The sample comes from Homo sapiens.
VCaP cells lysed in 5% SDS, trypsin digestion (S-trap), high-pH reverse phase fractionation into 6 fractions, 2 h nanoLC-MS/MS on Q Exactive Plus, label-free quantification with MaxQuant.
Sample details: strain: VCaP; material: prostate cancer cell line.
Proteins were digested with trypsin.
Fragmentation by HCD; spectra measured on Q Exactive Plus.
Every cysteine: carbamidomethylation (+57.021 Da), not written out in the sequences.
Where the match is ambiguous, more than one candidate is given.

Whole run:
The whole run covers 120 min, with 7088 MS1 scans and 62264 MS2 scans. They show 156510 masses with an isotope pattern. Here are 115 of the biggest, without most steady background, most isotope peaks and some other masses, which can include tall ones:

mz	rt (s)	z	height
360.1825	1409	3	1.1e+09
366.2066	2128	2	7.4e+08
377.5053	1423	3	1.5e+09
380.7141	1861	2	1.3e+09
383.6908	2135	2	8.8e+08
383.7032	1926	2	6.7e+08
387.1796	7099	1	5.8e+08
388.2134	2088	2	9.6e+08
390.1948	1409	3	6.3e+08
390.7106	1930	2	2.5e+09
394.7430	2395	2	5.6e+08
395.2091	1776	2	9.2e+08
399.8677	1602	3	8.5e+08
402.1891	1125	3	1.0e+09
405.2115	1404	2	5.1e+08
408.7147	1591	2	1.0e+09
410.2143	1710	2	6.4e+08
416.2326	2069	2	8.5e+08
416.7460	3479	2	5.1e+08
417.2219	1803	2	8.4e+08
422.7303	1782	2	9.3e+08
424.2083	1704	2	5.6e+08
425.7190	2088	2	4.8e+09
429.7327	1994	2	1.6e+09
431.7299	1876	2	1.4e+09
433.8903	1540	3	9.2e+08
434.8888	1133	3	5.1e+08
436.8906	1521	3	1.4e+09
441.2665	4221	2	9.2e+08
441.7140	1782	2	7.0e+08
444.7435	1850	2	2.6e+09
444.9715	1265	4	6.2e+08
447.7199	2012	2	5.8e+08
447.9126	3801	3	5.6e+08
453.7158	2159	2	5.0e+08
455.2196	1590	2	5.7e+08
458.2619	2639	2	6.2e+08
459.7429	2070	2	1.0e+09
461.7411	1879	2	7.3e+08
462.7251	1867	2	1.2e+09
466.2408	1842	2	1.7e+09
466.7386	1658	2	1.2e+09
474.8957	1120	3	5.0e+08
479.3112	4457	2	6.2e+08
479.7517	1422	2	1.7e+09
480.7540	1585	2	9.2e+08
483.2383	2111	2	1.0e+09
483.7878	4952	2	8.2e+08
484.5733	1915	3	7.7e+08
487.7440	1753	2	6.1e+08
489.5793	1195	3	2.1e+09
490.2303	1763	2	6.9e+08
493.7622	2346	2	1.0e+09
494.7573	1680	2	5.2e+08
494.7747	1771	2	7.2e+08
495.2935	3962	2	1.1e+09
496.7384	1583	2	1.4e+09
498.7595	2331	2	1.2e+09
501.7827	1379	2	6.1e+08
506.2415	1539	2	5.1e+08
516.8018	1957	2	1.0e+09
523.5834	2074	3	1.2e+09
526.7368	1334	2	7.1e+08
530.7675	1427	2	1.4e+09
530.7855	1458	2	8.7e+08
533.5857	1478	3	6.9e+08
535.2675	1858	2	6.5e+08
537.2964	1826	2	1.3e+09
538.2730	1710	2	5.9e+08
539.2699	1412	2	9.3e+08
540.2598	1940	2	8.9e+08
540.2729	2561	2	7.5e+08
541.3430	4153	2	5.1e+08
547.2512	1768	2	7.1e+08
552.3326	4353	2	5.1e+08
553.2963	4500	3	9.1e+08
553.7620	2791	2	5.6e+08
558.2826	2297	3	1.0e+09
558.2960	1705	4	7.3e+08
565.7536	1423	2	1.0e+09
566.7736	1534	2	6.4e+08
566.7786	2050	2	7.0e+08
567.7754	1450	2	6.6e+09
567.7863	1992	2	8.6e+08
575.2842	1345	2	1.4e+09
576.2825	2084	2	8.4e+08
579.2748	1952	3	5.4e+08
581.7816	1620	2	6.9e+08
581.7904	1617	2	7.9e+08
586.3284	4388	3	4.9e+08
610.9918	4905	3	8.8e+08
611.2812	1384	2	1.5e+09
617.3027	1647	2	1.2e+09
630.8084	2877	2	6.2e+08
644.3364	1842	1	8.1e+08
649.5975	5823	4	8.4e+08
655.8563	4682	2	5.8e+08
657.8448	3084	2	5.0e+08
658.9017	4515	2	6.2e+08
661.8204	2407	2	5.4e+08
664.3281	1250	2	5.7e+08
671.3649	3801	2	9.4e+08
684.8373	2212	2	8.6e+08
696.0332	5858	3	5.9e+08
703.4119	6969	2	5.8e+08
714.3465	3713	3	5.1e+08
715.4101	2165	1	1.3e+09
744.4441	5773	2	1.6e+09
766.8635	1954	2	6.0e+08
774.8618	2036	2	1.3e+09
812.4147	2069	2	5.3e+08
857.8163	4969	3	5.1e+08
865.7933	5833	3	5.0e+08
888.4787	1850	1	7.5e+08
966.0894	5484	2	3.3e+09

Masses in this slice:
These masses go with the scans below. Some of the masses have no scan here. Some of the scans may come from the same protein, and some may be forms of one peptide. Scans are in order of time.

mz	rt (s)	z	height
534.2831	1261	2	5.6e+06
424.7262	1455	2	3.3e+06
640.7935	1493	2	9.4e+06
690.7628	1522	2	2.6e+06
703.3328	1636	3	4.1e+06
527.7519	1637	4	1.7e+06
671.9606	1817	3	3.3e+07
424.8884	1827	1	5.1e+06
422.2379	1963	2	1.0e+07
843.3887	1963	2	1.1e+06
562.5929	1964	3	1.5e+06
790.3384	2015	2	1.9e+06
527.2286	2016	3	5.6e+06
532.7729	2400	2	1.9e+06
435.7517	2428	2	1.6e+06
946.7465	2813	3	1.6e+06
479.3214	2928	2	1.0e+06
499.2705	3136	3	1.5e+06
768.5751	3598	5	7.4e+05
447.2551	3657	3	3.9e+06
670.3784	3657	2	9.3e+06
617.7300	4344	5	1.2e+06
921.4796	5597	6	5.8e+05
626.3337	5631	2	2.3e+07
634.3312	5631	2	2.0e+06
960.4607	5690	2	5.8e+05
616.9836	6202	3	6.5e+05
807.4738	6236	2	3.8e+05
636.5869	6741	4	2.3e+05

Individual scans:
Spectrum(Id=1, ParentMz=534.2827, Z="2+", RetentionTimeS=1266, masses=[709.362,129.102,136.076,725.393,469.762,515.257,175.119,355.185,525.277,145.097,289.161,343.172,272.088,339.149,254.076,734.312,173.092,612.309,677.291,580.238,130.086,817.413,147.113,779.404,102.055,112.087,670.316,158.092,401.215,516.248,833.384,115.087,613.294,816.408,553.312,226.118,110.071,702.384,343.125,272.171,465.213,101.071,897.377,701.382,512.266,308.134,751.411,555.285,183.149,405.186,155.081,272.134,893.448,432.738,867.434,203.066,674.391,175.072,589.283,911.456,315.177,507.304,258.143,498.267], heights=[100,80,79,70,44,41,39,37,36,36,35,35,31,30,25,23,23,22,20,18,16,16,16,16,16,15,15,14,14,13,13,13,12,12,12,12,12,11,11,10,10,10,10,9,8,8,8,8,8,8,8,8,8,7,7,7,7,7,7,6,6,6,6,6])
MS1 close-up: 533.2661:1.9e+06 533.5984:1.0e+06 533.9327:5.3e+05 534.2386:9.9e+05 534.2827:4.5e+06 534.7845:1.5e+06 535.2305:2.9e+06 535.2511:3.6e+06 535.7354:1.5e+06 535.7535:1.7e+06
Peptide: EGRPLPEGGR, probability 99%
Peak annotations:
175.12	y1
289.16	y3
515.26	y5
725.39	y7
469.76	y9++
343.17	b3
553.31	b5
779.40	b7
893.45	b9
158.09	y1-NH3
272.13	y3-NH3
432.74	y8-NH3++
102.06	a1
315.18	a3
751.41	a7
525.28	prec-H2O++
112.09	imm(R-NH3)
Probably mixed in: DSSAPGGPPER (2+), giving b2 203.07, y3 401.22, y4 498.27, y5 555.29, y6 612.31, y7 709.36, y9 867.43

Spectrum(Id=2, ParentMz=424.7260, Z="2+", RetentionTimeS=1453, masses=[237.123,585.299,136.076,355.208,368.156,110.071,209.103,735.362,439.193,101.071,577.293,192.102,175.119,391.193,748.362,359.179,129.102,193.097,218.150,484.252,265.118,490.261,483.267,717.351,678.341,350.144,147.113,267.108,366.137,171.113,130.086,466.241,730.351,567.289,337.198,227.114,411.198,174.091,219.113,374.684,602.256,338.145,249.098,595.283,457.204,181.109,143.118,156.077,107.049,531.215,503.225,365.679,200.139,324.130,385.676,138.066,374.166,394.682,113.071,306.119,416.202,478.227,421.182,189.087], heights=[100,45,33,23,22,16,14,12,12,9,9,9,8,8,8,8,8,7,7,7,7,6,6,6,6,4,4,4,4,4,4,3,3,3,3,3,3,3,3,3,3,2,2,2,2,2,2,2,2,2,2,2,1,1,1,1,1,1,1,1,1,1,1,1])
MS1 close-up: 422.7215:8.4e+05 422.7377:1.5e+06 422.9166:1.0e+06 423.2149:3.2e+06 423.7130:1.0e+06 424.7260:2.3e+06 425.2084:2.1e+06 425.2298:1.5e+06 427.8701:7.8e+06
Peptide: LGTSVSER, probability 99%
Peak annotations:
175.12	y1
391.19	y3
490.26	y4
577.29	y5
678.34	y6
735.36	y7
171.11	b2
374.17	y3-NH3
237.12	y4-NH3++
717.35	y7-H2O
359.18	y7-H2O++
143.12	a2

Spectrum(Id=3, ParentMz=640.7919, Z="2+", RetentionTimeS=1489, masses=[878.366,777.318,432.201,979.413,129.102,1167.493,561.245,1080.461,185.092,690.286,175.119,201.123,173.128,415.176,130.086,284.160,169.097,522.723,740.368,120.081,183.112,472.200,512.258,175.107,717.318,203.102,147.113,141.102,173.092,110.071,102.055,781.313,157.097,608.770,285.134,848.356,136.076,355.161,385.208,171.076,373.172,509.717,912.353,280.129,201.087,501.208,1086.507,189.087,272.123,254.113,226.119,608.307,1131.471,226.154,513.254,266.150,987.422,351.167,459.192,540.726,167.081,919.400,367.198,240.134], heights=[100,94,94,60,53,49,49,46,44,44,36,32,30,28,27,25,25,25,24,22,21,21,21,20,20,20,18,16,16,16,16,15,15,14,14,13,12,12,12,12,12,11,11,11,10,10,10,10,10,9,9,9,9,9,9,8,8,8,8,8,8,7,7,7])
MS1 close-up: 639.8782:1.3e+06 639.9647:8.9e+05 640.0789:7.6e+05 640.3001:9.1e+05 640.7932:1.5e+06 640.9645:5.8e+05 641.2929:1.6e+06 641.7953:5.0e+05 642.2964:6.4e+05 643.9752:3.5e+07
Peptide: ISTTTSEEPCR, probability 99%
Peak annotations:
175.12	y1
432.20	y3
561.25	y4
690.29	y5
777.32	y6
878.37	y7
979.41	y8
1080.46	y9
1167.49	y10
201.12	b2
415.18	y3-NH3
183.11	b2-H2O
284.16	b3-H2O
385.21	b4-H2O
173.13	a2
171.08	int. ST-H2O
175.11	int. TT-CO
185.09	int. TT-H2O
189.09	int. ST
203.10	int. TT
102.06	imm(E)

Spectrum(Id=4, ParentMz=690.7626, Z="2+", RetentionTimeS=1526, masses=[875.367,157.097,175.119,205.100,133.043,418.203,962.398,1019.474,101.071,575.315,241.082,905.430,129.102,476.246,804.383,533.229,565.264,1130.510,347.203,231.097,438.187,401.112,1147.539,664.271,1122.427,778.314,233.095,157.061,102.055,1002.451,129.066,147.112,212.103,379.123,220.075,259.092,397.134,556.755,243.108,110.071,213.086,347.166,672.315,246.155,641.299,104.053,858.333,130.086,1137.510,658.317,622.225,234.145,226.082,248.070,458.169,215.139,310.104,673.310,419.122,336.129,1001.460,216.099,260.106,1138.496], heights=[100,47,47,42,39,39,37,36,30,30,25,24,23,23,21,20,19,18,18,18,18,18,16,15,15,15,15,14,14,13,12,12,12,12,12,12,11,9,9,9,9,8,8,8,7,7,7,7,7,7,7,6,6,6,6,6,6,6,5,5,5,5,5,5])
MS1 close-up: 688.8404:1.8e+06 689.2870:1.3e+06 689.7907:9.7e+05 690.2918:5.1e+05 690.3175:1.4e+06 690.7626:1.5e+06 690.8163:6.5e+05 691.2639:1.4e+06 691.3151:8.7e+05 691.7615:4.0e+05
Peptide: EECSPNMDAGDR, probability 99%
Peak annotations:
175.12	y1
347.17	y3
418.20	y4
533.23	y5
664.27	y6
778.31	y7
875.37	y8
438.19	y8++
962.40	y9
1122.43	y10
259.09	b2
419.12	b3
858.33	y8-NH3
241.08	b2-H2O
401.11	b3-H2O
102.06	a1
231.10	a2
458.17	int. PNMD
104.05	imm(M)
133.04	imm(C(cam))
Probably mixed in: TMQNTNDVETAR (2+), giving b2 233.10, y2 246.16, y3 347.20, y4 476.25, y5 575.32, y7 804.38, y8 905.43, y9 1019.47, y10 1147.54

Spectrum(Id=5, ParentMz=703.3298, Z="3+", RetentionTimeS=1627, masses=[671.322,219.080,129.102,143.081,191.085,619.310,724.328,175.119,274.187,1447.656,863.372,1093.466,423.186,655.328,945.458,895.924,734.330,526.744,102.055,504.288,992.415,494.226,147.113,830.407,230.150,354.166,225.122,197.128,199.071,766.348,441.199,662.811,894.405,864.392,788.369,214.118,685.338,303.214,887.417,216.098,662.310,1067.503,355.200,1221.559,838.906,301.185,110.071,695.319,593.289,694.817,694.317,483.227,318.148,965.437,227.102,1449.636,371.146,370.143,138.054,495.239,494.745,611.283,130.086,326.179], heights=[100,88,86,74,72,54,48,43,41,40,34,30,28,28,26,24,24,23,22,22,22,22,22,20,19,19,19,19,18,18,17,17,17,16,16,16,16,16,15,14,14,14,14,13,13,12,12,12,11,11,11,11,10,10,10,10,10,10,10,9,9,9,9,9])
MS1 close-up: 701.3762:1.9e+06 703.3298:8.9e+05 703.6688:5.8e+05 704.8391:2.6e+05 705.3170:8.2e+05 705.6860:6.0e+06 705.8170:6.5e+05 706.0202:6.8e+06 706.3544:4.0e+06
Peptide: SMVNTKPEKTEEDSEEVR, probability 99%
Peak annotations:
175.12	y1
274.19	y2
619.31	y5
734.33	y6
863.37	y7
992.42	y8
1093.47	y9
1221.56	y10
611.28	y10++
1447.66	y12
724.33	y12++
838.91	y14++
895.92	y15++
945.46	y16++
219.08	b2
318.15	b3
423.19	y7-H2O++
191.09	a2
214.12	int. VN
216.10	int. NT
227.10	int. PE
230.15	int. TK
102.06	imm(E)

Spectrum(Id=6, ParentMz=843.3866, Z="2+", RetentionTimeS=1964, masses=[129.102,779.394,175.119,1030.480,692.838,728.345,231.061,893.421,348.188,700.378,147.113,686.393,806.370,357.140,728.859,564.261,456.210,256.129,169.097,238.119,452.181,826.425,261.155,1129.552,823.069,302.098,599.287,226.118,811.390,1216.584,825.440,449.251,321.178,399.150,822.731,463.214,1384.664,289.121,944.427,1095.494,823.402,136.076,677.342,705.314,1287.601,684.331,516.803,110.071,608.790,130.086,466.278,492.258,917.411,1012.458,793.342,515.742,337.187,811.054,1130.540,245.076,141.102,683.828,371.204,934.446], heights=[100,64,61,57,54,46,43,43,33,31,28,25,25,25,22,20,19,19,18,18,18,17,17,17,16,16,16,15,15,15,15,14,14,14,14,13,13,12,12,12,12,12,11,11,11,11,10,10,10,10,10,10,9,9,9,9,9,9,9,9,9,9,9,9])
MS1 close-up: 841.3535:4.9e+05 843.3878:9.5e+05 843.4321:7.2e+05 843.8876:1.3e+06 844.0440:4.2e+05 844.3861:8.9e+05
Peptide: DDAPASVHSEITDSNK, probability 99%
Peak annotations:
147.11	y1
261.16	y2
348.19	y3
463.21	y4
564.26	y5
677.34	y6
893.42	y8
1030.48	y9
515.74	y9++
1129.55	y10
1216.58	y11
608.79	y11++
1287.60	y12
1384.66	y13
692.84	y13++
231.06	b2
302.10	b3
399.15	b4
793.34	b8
129.10	y1-H2O
130.09	y1-NH3
1012.46	y9-H2O
683.83	y13-H2O++
684.33	y13-NH3++
452.18	b5-H2O
141.10	int. AP-CO
169.10	int. AP
238.12	int. PAS-H2O
256.13	int. PAS
492.26	int. PASVH
110.07	imm(H)

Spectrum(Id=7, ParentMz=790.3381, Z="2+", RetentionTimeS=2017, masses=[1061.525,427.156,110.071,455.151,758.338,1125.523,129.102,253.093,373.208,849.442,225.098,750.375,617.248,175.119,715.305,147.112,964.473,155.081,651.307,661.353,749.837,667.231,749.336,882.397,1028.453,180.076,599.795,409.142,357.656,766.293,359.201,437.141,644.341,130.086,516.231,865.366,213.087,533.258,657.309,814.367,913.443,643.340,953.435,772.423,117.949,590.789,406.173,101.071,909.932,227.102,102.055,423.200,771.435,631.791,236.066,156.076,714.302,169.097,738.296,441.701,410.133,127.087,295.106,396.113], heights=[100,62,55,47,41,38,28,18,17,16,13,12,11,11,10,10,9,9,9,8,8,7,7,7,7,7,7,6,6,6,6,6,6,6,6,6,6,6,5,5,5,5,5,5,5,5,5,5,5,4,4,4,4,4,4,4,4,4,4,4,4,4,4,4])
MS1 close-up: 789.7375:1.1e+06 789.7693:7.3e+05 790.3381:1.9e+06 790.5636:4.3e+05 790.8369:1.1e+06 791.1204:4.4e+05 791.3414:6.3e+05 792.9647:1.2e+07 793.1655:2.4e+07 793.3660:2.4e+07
Peptide: SDDHPDVVYETM[Oxidation]R, probability 99%
Peak annotations:
175.12	y1
423.20	y3
715.31	y5
814.37	y6
913.44	y7
1028.45	y8
1125.52	y9
631.79	y10++
455.15	b4
667.23	b6
766.29	b7
865.37	b8
359.20	y3-CH4SO
406.17	y3-NH3
651.31	y5-CH4SO
750.38	y6-CH4SO
849.44	y7-CH4SO
964.47	y8-CH4SO
1061.53	y9-CH4SO
599.80	y10-CH4SO++
738.30	y12-NH3++
437.14	b4-H2O
427.16	a4
758.34	prec-CH4SO++
102.06	imm(E)
110.07	imm(H)

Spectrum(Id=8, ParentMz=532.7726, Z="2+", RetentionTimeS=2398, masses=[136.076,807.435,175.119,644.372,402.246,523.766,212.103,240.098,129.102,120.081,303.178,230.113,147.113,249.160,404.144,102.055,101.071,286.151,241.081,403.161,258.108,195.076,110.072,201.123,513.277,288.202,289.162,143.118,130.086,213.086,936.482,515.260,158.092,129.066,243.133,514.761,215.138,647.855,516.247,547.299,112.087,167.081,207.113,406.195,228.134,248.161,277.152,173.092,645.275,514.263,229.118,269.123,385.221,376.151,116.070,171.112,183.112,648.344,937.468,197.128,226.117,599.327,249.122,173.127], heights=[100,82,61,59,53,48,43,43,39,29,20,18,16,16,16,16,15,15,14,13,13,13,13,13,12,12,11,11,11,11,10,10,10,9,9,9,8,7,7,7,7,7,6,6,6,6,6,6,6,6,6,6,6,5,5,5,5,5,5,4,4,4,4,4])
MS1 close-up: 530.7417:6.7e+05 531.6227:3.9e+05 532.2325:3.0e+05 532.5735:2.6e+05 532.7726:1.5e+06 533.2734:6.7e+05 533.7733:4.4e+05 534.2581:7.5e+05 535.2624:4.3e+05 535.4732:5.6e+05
Peptide: QEYLEVQR, probability 99%
Peak annotations:
175.12	y1
303.18	y2
402.25	y3
644.37	y5
807.44	y6
936.48	y7
258.11	b2
158.09	y1-NH3
286.15	y2-NH3
385.22	y3-NH3
513.28	y4-H2O
514.26	y4-NH3
240.10	b2-H2O
241.08	b2-NH3
403.16	b3-H2O
404.14	b3-NH3
516.25	b4-H2O
101.07	a1
230.11	a2
523.77	prec-H2O++
201.12	int. EV-CO
215.14	int. LE-CO
228.13	int. VQ
229.12	int. EV
243.13	int. LE
249.16	int. YL-CO
277.15	int. YL
406.20	int. EYL
102.06	imm(E)
112.09	imm(R-NH3)
136.08	imm(Y)

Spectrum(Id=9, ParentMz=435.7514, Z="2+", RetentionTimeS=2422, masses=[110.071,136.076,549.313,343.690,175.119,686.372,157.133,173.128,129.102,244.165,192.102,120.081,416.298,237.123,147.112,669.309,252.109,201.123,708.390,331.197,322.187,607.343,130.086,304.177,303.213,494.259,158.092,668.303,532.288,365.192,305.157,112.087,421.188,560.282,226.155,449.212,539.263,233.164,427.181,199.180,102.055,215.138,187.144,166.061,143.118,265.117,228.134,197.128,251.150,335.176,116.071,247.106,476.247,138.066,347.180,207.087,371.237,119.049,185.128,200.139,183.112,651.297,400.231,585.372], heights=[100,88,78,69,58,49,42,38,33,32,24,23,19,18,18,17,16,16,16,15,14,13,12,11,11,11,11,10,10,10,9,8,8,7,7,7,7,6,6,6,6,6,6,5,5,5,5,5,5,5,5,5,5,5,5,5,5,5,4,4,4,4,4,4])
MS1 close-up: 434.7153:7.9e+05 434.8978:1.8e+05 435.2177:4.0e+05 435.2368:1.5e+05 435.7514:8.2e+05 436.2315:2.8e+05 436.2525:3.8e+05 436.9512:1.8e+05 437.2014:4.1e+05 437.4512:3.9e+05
Peptide: AIHNIFR, probability 98%
Peak annotations:
175.12	y1
686.37	y5
343.69	y5++
400.23	y6++
185.13	b2
322.19	b3
549.31	b5
158.09	y1-NH3
305.16	y2-NH3
335.18	y5-NH3++
304.18	b3-H2O
532.29	b5-NH3
157.13	a2
200.14	int. NI-CO
228.13	int. NI
251.15	int. IH
252.11	int. HN
365.19	int. IHN
110.07	imm(H)
112.09	imm(R-NH3)
120.08	imm(F)
Probably mixed in: YTIYSPK (2+), giving y1 147.11, y2 244.17, b2 265.12, y3 331.20, y4 494.26, y5 607.34, y6 708.39

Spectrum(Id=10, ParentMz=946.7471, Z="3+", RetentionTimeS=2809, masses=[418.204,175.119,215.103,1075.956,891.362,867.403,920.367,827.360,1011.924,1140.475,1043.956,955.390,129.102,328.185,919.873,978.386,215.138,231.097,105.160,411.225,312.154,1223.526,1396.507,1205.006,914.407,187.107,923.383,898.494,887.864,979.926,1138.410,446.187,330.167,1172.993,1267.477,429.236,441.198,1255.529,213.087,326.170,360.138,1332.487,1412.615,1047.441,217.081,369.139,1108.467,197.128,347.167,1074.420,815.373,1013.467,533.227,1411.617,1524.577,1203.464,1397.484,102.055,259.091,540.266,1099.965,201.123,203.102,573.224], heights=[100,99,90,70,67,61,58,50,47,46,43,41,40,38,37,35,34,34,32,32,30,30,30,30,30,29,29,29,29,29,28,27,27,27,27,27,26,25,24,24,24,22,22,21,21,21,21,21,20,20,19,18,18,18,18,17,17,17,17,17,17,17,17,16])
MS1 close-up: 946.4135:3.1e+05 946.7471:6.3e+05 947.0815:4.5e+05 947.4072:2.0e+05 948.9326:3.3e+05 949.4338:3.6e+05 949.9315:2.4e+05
Peptide: VDLTEEGALAGQEKEECSPNM[Oxidation]DAGDR picked at isotope +1, probability 99%
Peak annotations:
175.12	y1
347.17	y3
418.20	y4
533.23	y5
891.36	y8
446.19	y8++
978.39	y9
1138.41	y10
1267.48	y11
1396.51	y12
1524.58	y13
919.87	y16++
955.39	y17++
1011.92	y18++
1047.44	y19++
1075.96	y20++
1140.48	y21++
1205.01	y22++
1255.53	y23++
215.10	b2
328.19	b3
429.24	b4
815.37	b8
827.36	y8-CH4SO
1074.42	y10-CH4SO
1203.46	y11-CH4SO
887.86	y16-CH4SO++
923.38	y17-CH4SO++
979.93	y18-CH4SO++
1043.96	y20-CH4SO++
1172.99	y22-CH4SO++
1223.53	y23-CH4SO++
411.23	b4-H2O
540.27	b5-H2O
1013.47	b19-H2O++
187.11	a2
197.13	int. LT-H2O
203.10	int. TE-CO
213.09	int. TE-H2O
215.14	int. LT
231.10	int. TE
259.09	int. EE
312.15	int. DLT-H2O
330.17	int. DLT
360.14	int. TEE
102.06	imm(E)
920.37	y16++ 13C

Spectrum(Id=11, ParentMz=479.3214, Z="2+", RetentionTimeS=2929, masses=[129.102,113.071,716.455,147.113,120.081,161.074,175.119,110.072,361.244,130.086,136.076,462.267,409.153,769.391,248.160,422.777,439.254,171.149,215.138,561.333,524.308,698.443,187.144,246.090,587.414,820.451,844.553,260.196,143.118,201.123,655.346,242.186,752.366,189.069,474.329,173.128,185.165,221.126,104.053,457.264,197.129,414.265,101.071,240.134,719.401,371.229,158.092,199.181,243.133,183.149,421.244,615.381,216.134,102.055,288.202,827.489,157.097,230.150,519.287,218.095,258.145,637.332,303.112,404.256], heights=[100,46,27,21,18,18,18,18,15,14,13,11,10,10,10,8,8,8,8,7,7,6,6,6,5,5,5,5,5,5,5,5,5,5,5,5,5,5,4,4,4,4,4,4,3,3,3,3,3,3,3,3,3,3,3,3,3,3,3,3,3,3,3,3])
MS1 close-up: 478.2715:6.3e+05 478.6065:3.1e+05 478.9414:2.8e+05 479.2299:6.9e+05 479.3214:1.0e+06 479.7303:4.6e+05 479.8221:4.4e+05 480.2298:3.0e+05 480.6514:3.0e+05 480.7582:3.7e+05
Peptide: LKEILTLK, probability 65%; alternatively LKEILTIK, probability 30%
Peak annotations (first sequence):
147.11	y1
260.20	y2
361.24	y3
474.33	y4
587.41	y5
716.46	y6
844.55	y7
422.78	y7++
242.19	b2
371.23	b3
698.44	b6
129.10	y1-H2O
130.09	y1-NH3
414.27	y7-NH3++
457.26	int. EILT
102.06	imm(E)
Probably mixed in: GMNMYLTK (2+), giving b2 189.07, y2 248.16, b3 303.11, y4 524.31, y5 655.35, y6 769.39

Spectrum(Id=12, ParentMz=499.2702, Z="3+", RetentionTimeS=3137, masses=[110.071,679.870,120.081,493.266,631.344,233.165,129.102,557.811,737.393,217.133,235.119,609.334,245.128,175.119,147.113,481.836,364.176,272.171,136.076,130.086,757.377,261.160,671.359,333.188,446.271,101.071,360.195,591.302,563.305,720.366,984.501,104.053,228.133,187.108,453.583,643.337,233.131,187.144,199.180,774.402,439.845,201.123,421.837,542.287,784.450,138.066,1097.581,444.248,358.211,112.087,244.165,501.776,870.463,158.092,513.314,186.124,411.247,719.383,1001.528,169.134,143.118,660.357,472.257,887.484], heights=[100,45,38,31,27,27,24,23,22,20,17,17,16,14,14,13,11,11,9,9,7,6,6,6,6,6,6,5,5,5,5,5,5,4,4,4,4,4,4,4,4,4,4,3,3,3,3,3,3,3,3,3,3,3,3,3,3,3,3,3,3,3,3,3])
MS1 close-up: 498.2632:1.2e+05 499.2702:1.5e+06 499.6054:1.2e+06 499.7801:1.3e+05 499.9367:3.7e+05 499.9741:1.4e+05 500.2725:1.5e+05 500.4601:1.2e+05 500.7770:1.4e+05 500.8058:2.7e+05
Peptide: HPFLNLNTMRPR, probability 99%
Peak annotations:
175.12	y1
272.17	y2
660.36	y5
774.40	y6
887.48	y7
444.25	y7++
1001.53	y8
557.81	y9++
631.34	y10++
679.87	y11++
453.58	y11+++
235.12	b2
158.09	y1-NH3
411.25	y3-NH3
542.29	y4-NH3
643.34	y5-NH3
757.38	y6-NH3
870.46	y7-NH3
984.50	y8-NH3
1097.58	y9-NH3
671.36	y11-NH3++
364.18	b3-H2O
591.30	b5-H2O
493.27	prec-H2O+++
217.13	int. PF-CO
228.13	int. LN
245.13	int. PF
358.21	int. PFL
472.26	int. PFLN
104.05	imm(M)
110.07	imm(H)
112.09	imm(R-NH3)
120.08	imm(F)
Probably mixed in: FIQYLASR (2+), giving b2 261.16, y3 333.19, y4 446.27, y5 609.33, y6 737.39

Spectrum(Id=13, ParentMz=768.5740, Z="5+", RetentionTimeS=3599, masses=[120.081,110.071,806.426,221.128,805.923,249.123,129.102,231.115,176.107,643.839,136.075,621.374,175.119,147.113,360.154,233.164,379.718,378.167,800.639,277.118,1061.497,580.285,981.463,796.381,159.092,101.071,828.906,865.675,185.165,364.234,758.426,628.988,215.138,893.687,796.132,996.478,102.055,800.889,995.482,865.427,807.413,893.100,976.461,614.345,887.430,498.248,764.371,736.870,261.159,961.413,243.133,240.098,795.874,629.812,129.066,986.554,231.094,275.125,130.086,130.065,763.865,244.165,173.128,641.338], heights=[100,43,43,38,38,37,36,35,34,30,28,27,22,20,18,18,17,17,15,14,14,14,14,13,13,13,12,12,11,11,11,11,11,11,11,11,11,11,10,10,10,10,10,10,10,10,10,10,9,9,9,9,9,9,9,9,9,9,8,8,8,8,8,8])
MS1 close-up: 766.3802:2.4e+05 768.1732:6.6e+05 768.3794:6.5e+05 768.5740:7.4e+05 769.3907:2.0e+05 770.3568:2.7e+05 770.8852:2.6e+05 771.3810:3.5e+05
Peptide: FTEFIEQYTGHVQQQDHHPSQQGQGGLHGIYLR picked at isotope +3, probability 75%
Peak annotations:
175.12	y1
621.37	y5
758.43	y6
379.72	y6++
805.92	y15++
628.99	y17+++
893.10	y24+++
249.12	b2
378.17	b3
976.46	b16++
641.34	y12-NH3++
231.12	b2-H2O
360.15	b3-H2O
221.13	a2
764.37	prec-H2O^5
215.14	int. IE-CO
233.16	int. FI-CO
243.13	int. IE
261.16	int. FI
275.13	int. HH
277.12	int. EF
101.07	imm(Q)
102.06	imm(E)
110.07	imm(H)
120.08	imm(F)
136.08	imm(Y)
806.43	y15++ 13C

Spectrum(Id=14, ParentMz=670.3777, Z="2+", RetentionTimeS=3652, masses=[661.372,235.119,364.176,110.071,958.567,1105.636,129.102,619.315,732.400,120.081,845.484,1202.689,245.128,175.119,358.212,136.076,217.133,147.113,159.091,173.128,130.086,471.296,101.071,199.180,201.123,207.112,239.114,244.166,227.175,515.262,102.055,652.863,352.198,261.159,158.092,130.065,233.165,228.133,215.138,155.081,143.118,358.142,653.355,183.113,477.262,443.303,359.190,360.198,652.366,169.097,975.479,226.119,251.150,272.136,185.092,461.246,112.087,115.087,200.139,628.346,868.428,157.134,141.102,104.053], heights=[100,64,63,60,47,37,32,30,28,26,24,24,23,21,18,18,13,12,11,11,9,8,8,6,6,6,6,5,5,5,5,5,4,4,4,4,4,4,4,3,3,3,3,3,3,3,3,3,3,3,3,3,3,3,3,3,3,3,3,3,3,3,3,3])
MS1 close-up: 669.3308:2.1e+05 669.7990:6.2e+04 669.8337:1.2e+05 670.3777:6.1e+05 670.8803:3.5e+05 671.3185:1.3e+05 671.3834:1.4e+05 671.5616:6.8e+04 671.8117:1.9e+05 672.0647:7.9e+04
Peptide: HPFLLLGTTANR, probability 99%
Peak annotations:
175.12	y1
360.20	y3
461.25	y4
619.32	y6
732.40	y7
845.48	y8
958.57	y9
1105.64	y10
1202.69	y11
235.12	b2
158.09	y1-NH3
272.14	y2-NH3
364.18	b3-H2O
477.26	b4-H2O
661.37	prec-H2O++
199.18	int. LL-CO
217.13	int. PF-CO
227.18	int. LL
233.17	int. FL-CO
245.13	int. PF
261.16	int. FL
358.21	int. PFL
471.30	int. PFLL
110.07	imm(H)
112.09	imm(R-NH3)
120.08	imm(F)

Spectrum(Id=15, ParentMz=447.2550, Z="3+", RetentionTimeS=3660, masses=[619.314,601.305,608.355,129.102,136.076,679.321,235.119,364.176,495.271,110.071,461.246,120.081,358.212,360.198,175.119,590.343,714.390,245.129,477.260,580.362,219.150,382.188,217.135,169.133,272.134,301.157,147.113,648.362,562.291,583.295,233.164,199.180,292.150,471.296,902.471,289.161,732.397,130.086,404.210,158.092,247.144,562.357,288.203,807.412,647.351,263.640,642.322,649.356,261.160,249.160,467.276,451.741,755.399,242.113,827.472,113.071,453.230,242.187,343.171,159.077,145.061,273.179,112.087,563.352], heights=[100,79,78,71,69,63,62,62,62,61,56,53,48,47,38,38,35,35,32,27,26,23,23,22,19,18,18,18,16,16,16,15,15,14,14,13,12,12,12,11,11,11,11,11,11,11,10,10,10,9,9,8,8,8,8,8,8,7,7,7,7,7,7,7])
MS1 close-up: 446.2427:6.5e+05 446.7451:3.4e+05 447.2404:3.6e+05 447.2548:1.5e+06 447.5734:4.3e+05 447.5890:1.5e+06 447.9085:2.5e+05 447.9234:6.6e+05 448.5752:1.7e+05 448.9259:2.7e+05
The same neutral mass as scan 14, in a different charge state and at about the same time. Recurring here: that scan's b2, y1, y3, y4, y6 and y7.
Peptide: HPFLLLGTTANR, probability 99%
Peak annotations:
175.12	y1
289.16	y2
360.20	y3
461.25	y4
562.29	y5
619.31	y6
732.40	y7
235.12	b2
382.19	b3
495.27	b4
608.36	b5
158.09	y1-NH3
272.13	y2-NH3
343.17	y3-NH3
601.31	y6-H2O
301.16	y6-H2O++
714.39	y7-H2O
827.47	y8-H2O
364.18	b3-H2O
477.26	b4-H2O
590.34	b5-H2O
467.28	a4
580.36	a5
159.08	int. GT
217.14	int. PF-CO
233.16	int. FL-CO
245.13	int. PF
261.16	int. FL
358.21	int. PFL
471.30	int. PFLL
110.07	imm(H)
112.09	imm(R-NH3)
120.08	imm(F)

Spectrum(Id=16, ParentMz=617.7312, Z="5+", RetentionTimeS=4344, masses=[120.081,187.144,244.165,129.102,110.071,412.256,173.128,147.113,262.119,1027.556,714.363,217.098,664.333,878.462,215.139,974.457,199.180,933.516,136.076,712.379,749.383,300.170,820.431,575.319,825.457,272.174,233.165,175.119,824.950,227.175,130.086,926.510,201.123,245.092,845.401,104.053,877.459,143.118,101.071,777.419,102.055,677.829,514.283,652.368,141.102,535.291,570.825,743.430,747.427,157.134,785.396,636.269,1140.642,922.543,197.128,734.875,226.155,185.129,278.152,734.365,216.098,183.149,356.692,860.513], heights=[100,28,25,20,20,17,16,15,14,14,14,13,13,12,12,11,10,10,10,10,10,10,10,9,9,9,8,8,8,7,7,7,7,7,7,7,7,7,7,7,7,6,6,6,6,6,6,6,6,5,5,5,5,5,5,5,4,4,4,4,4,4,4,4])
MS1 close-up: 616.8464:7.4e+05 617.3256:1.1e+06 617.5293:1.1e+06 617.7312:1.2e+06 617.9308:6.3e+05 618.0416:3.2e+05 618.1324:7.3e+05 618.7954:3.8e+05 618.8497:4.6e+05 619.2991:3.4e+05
Peptide: FNTLAELVHHHSTVADGLITTLHYPAPK picked at isotope +2, probability 90%
Peak annotations:
147.11	y1
244.17	y2
412.26	y4
575.32	y5
712.38	y6
356.69	y6++
825.46	y7
926.51	y8
1027.56	y9
514.28	y9++
1140.64	y10
570.83	y10++
262.12	b2
129.10	y1-H2O
130.09	y1-NH3
226.16	y2-H2O
245.09	b2-NH3
785.40	b14-NH3++
157.13	int. LA-CO
173.13	int. TV-CO
185.13	int. LA
187.14	int. TL-CO
197.13	int. TL-H2O
199.18	int. LI-CO
201.12	int. TV
215.14	int. TL
216.10	int. NT
227.18	int. LI
102.06	imm(E)
110.07	imm(H)
120.08	imm(F)
136.08	imm(Y)

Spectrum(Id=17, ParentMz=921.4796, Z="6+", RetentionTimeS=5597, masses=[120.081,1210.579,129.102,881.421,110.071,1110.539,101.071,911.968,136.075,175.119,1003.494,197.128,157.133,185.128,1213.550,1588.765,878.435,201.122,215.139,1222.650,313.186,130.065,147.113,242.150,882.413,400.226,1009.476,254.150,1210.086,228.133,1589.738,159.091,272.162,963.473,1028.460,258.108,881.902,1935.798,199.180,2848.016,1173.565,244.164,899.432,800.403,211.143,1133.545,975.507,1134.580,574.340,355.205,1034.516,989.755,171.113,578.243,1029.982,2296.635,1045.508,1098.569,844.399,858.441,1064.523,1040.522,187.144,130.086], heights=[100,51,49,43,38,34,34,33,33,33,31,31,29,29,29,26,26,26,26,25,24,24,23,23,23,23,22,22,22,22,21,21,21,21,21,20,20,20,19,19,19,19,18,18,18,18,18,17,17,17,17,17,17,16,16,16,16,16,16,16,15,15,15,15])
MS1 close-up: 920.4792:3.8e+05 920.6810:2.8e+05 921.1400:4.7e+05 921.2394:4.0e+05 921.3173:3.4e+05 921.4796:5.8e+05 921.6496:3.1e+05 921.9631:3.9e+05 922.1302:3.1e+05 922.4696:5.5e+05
Peptide: unidentified

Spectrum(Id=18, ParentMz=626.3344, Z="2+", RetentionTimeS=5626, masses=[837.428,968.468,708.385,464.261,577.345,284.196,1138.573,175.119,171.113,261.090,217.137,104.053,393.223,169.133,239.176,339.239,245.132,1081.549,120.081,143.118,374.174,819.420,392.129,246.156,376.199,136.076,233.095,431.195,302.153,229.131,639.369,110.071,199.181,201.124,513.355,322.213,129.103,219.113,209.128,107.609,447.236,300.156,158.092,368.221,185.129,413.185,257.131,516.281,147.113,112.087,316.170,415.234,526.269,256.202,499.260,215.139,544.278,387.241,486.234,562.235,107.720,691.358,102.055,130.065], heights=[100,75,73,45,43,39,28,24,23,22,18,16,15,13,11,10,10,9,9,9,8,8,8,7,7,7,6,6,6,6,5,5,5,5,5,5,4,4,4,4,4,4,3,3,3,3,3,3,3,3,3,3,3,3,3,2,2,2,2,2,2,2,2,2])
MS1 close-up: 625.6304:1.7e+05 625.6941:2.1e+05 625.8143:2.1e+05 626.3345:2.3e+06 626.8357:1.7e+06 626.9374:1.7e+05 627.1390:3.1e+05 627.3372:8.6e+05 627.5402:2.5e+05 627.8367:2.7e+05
Peptide: LGLMEMIAFAR, probability 99%
Peak annotations:
175.12	y1
246.16	y2
393.22	y3
464.26	y4
577.35	y5
708.39	y6
837.43	y7
968.47	y8
1081.55	y9
1138.57	y10
171.11	b2
284.20	b3
415.23	b4
544.28	b5
158.09	y1-NH3
229.13	y2-NH3
376.20	y3-NH3
447.24	y4-NH3
691.36	y6-NH3
819.42	y7-H2O
526.27	b5-H2O
143.12	a2
256.20	a3
387.24	a4
516.28	a5
185.13	int. IA
217.14	int. LM-CO
219.11	int. AF
233.10	int. ME-CO
245.13	int. LM
261.09	int. ME
302.15	int. GLM
316.17	int. MIA
374.17	int. LME
392.13	int. MEM
431.20	int. GLME
102.06	imm(E)
104.05	imm(M)
112.09	imm(R-NH3)
120.08	imm(F)

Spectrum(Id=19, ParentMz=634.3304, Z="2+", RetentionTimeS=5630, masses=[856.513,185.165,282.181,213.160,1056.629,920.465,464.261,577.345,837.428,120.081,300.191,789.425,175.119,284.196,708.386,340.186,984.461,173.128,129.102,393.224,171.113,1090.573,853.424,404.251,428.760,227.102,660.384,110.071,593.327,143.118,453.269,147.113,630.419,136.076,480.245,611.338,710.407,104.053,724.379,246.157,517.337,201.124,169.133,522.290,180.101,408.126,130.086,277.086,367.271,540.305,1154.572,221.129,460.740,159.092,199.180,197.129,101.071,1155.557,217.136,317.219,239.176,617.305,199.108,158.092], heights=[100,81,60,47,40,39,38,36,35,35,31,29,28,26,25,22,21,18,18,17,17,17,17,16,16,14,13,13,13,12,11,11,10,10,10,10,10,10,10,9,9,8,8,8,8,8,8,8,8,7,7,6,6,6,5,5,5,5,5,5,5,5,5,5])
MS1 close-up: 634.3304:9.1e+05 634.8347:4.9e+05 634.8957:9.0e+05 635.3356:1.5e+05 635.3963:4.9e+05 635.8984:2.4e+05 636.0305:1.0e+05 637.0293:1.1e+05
Against scan 18, the neutral mass is about 15.99 Da heavier. The peaks in common include scan 18's b3, y1, y2, y3, y4, y5, y6 and y7. Shifted by that mass: that scan's y8 to 984.46, y10 to 1154.57.
Peptide: LGLM[Oxidation]EMIAFAR, probability 90%; alternatively LGLMEM[Oxidation]IAFAR, probability 10%
Peak annotations (first sequence):
175.12	y1
246.16	y2
393.22	y3
464.26	y4
577.35	y5
708.39	y6
837.43	y7
984.46	y8
1154.57	y10
171.11	b2
284.20	b3
158.09	y1-NH3
920.47	y8-CH4SO
1090.57	y10-CH4SO
143.12	a2
408.13	int. M[Oxidation]EM
104.05	imm(M)
120.08	imm(F)
Probably mixed in: LVSIPELLSAVK (2+), giving y1 147.11, b2 213.16, b3 300.19, y3 317.22, y4 404.25, y5 517.34, y6 630.42, y8 856.51, y10 1056.63

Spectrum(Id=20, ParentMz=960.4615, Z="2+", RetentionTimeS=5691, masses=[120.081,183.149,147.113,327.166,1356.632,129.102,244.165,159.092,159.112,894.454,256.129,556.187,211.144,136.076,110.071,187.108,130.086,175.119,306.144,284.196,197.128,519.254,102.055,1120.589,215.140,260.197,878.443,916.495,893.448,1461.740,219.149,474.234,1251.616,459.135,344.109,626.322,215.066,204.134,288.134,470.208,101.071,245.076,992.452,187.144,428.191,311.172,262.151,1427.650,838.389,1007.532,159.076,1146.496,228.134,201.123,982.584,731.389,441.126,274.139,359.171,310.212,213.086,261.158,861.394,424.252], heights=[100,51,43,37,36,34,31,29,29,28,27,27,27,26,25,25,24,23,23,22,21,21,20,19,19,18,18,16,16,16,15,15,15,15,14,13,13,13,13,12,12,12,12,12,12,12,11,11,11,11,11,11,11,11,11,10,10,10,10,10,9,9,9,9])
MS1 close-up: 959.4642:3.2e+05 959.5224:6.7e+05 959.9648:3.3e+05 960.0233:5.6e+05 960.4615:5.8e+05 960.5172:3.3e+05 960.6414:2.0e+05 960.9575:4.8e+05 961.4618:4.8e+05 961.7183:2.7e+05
Peptide: [Formyl]-ADEDPIMGFHQMFLLK, probability 85%
Peak annotations:
147.11	y1
260.20	y2
916.50	y7
1120.59	y9
626.32	y10++
731.39	y12++
215.07	b2
344.11	b3
459.14	b4
556.19	b5
129.10	y1-H2O
130.09	y1-NH3
441.13	b4-H2O
101.07	imm(Q)
102.06	imm(E)
110.07	imm(H)
120.08	imm(F)

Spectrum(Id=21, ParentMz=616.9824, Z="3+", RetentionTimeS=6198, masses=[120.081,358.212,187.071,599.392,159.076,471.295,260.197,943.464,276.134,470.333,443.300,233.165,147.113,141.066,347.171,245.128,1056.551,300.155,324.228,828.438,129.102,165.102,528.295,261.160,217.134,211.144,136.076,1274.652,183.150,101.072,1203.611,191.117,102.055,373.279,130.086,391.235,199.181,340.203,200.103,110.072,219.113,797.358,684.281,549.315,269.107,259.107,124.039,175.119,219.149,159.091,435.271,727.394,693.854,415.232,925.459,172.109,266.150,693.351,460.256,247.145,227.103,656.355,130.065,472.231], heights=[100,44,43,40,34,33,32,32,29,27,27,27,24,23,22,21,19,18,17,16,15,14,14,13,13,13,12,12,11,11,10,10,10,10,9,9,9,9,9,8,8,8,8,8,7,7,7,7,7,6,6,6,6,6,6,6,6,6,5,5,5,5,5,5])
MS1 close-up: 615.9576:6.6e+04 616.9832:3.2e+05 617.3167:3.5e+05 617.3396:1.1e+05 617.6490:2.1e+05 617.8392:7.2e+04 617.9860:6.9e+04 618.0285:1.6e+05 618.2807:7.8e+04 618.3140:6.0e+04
Peptide: GELFQAFIDTAQHMLK, probability 99%
Peak annotations:
147.11	y1
260.20	y2
391.24	y3
528.30	y4
656.36	y5
727.39	y6
828.44	y7
943.46	y8
472.23	y8++
1056.55	y9
1203.61	y10
1274.65	y11
187.07	b2
300.16	b3
129.10	y1-H2O
130.09	y1-NH3
925.46	y8-H2O
693.35	y12-NH3++
159.08	a2
172.11	int. QA-CO
191.12	int. AF-CO
200.10	int. QA
219.11	int. AF
233.17	int. LF-CO
261.16	int. LF
269.11	int. HM
276.13	int. FQ
347.17	int. FQA
460.26	int. LFQA
101.07	imm(Q)
102.06	imm(E)
110.07	imm(H)
120.08	imm(F)
693.85	y12-NH3++ 13C

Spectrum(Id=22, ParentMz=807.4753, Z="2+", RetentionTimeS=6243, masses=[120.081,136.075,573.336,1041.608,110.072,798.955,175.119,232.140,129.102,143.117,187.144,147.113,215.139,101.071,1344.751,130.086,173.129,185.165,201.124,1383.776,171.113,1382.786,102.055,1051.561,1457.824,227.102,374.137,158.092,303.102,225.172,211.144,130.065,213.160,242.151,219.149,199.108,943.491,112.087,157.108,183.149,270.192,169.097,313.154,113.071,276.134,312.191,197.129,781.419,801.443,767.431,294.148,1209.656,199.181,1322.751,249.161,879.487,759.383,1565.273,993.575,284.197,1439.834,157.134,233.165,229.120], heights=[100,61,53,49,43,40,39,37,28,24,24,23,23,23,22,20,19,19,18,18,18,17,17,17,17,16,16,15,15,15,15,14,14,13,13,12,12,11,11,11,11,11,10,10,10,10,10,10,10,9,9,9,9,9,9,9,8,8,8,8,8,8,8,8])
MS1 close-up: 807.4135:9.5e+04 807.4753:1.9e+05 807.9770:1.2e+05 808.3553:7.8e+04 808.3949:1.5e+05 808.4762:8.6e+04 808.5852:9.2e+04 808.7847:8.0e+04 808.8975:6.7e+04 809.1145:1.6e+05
Peptide: RLPLSFVLDVLEGR, probability 90%
Peak annotations:
175.12	y1
232.14	y2
573.34	y5
801.44	y7
1344.75	y12
1457.82	y13
270.19	b2
1041.61	b9
1382.79	b12
1439.83	b13
157.11	y1-H2O
158.09	y1-NH3
798.96	prec-NH3++
102.06	imm(E)
112.09	imm(R-NH3)
120.08	imm(F)

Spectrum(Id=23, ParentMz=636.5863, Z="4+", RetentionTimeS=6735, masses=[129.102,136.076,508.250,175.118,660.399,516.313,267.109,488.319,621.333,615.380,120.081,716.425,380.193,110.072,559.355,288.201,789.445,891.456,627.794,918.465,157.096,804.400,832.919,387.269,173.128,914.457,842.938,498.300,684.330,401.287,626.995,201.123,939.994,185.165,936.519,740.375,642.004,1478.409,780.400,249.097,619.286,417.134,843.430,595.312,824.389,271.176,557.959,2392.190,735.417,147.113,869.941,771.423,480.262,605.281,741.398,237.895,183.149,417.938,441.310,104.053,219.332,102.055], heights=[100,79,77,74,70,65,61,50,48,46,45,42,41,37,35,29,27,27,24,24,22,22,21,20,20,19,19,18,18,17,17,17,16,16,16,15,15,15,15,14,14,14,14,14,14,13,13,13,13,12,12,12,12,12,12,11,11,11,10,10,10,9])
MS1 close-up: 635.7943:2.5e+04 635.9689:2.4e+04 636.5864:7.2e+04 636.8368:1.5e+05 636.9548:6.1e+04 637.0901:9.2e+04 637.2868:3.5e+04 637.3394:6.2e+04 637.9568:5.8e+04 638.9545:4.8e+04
Peptide: S[Phospho]HIQIPPGLTELLQGYTVEVLR, probability 85%
Peak annotations:
175.12	y1
288.20	y2
387.27	y3
516.31	y4
615.38	y5
716.43	y6
936.52	y8
740.38	b13++
804.40	b14++
832.92	b15++
914.46	b16++
271.18	y2-NH3
498.30	y4-H2O
102.06	imm(E)
110.07	imm(H)
136.08	imm(Y)

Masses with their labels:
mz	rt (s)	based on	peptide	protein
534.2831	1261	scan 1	EGRPLPEGGR	SOX9
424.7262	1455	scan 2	LGTSVSER	PPP1R9B
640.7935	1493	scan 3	ISTTTSEEPCR	TBX3
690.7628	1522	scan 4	EECSPNMDAGDR	RAB20
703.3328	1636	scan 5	SMVNTKPEKTEEDSEEVR	CDC37
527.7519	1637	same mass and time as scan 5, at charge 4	SMVNTKPEKTEEDSEEVR	CDC37
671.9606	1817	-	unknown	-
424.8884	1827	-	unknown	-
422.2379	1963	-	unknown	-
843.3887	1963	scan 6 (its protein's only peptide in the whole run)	DDAPASVHSEITDSNK	AGGF1 (rests on one peptide)
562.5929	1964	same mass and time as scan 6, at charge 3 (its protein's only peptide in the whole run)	DDAPASVHSEITDSNK	AGGF1 (rests on one peptide)
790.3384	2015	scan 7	SDDHPDVVYETM[Oxidation]R	APPL1
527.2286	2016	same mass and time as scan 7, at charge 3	SDDHPDVVYETM[Oxidation]R	APPL1
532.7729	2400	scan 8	QEYLEVQR	HGS
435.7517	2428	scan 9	AIHNIFR	APPL1 (or a close relative)
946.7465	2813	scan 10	VDLTEEGALAGQEKEECSPNM[Oxidation]DAGDR picked at isotope +1	RAB20
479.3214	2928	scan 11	LKEILTLK (I or L uncertain)	APPL1 (or a close relative)
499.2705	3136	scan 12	HPFLNLNTMRPR	TBX3
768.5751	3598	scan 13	FTEFIEQYTGHVQQQDHHPSQQGQGGLHGIYLR picked at isotope +3 (uncertain)	TUBGCP4, if the peptide is right
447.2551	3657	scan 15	HPFLLLGTTANR	GMPPA
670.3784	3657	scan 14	HPFLLLGTTANR	GMPPA
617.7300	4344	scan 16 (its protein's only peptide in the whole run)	FNTLAELVHHHSTVADGLITTLHYPAPK picked at isotope +2	ABL1 (rests on one peptide)
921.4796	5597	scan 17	unknown	-
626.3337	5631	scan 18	LGLMEMIAFAR	GPD1L
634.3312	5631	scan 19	LGLM[Oxidation]EMIAFAR (site uncertain)	GPD1L
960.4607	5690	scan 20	[Formyl]-ADEDPIMGFHQMFLLK	NUTF2
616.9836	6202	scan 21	GELFQAFIDTAQHMLK	TUBGCP4
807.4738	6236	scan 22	RLPLSFVLDVLEGR	JMJD7 (or a close relative)
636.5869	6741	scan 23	S[Phospho]HIQIPPGLTELLQGYTVEVLR	PRKAR2A

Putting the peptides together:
- Scans 3 and 12: 2 peptides of T-box transcription factor TBX3 (TBX3, O15119). These scans cover residues 395-405 and 626-637 of its 743 residues.
- Scans 4 and 10: 2 peptides of Ras-related protein Rab-20 (RAB20, Q9NX57). These scans cover residues 115-140 of its 234 residues.
- Scans 7, 9 and 11: 3 peptides of DCC-interacting protein 13-alpha (APPL1, Q9UKG1). These scans cover residues 123-130, 514-526 and 533-539 of its 709 residues. 2 of the peptides could also come from a close relative.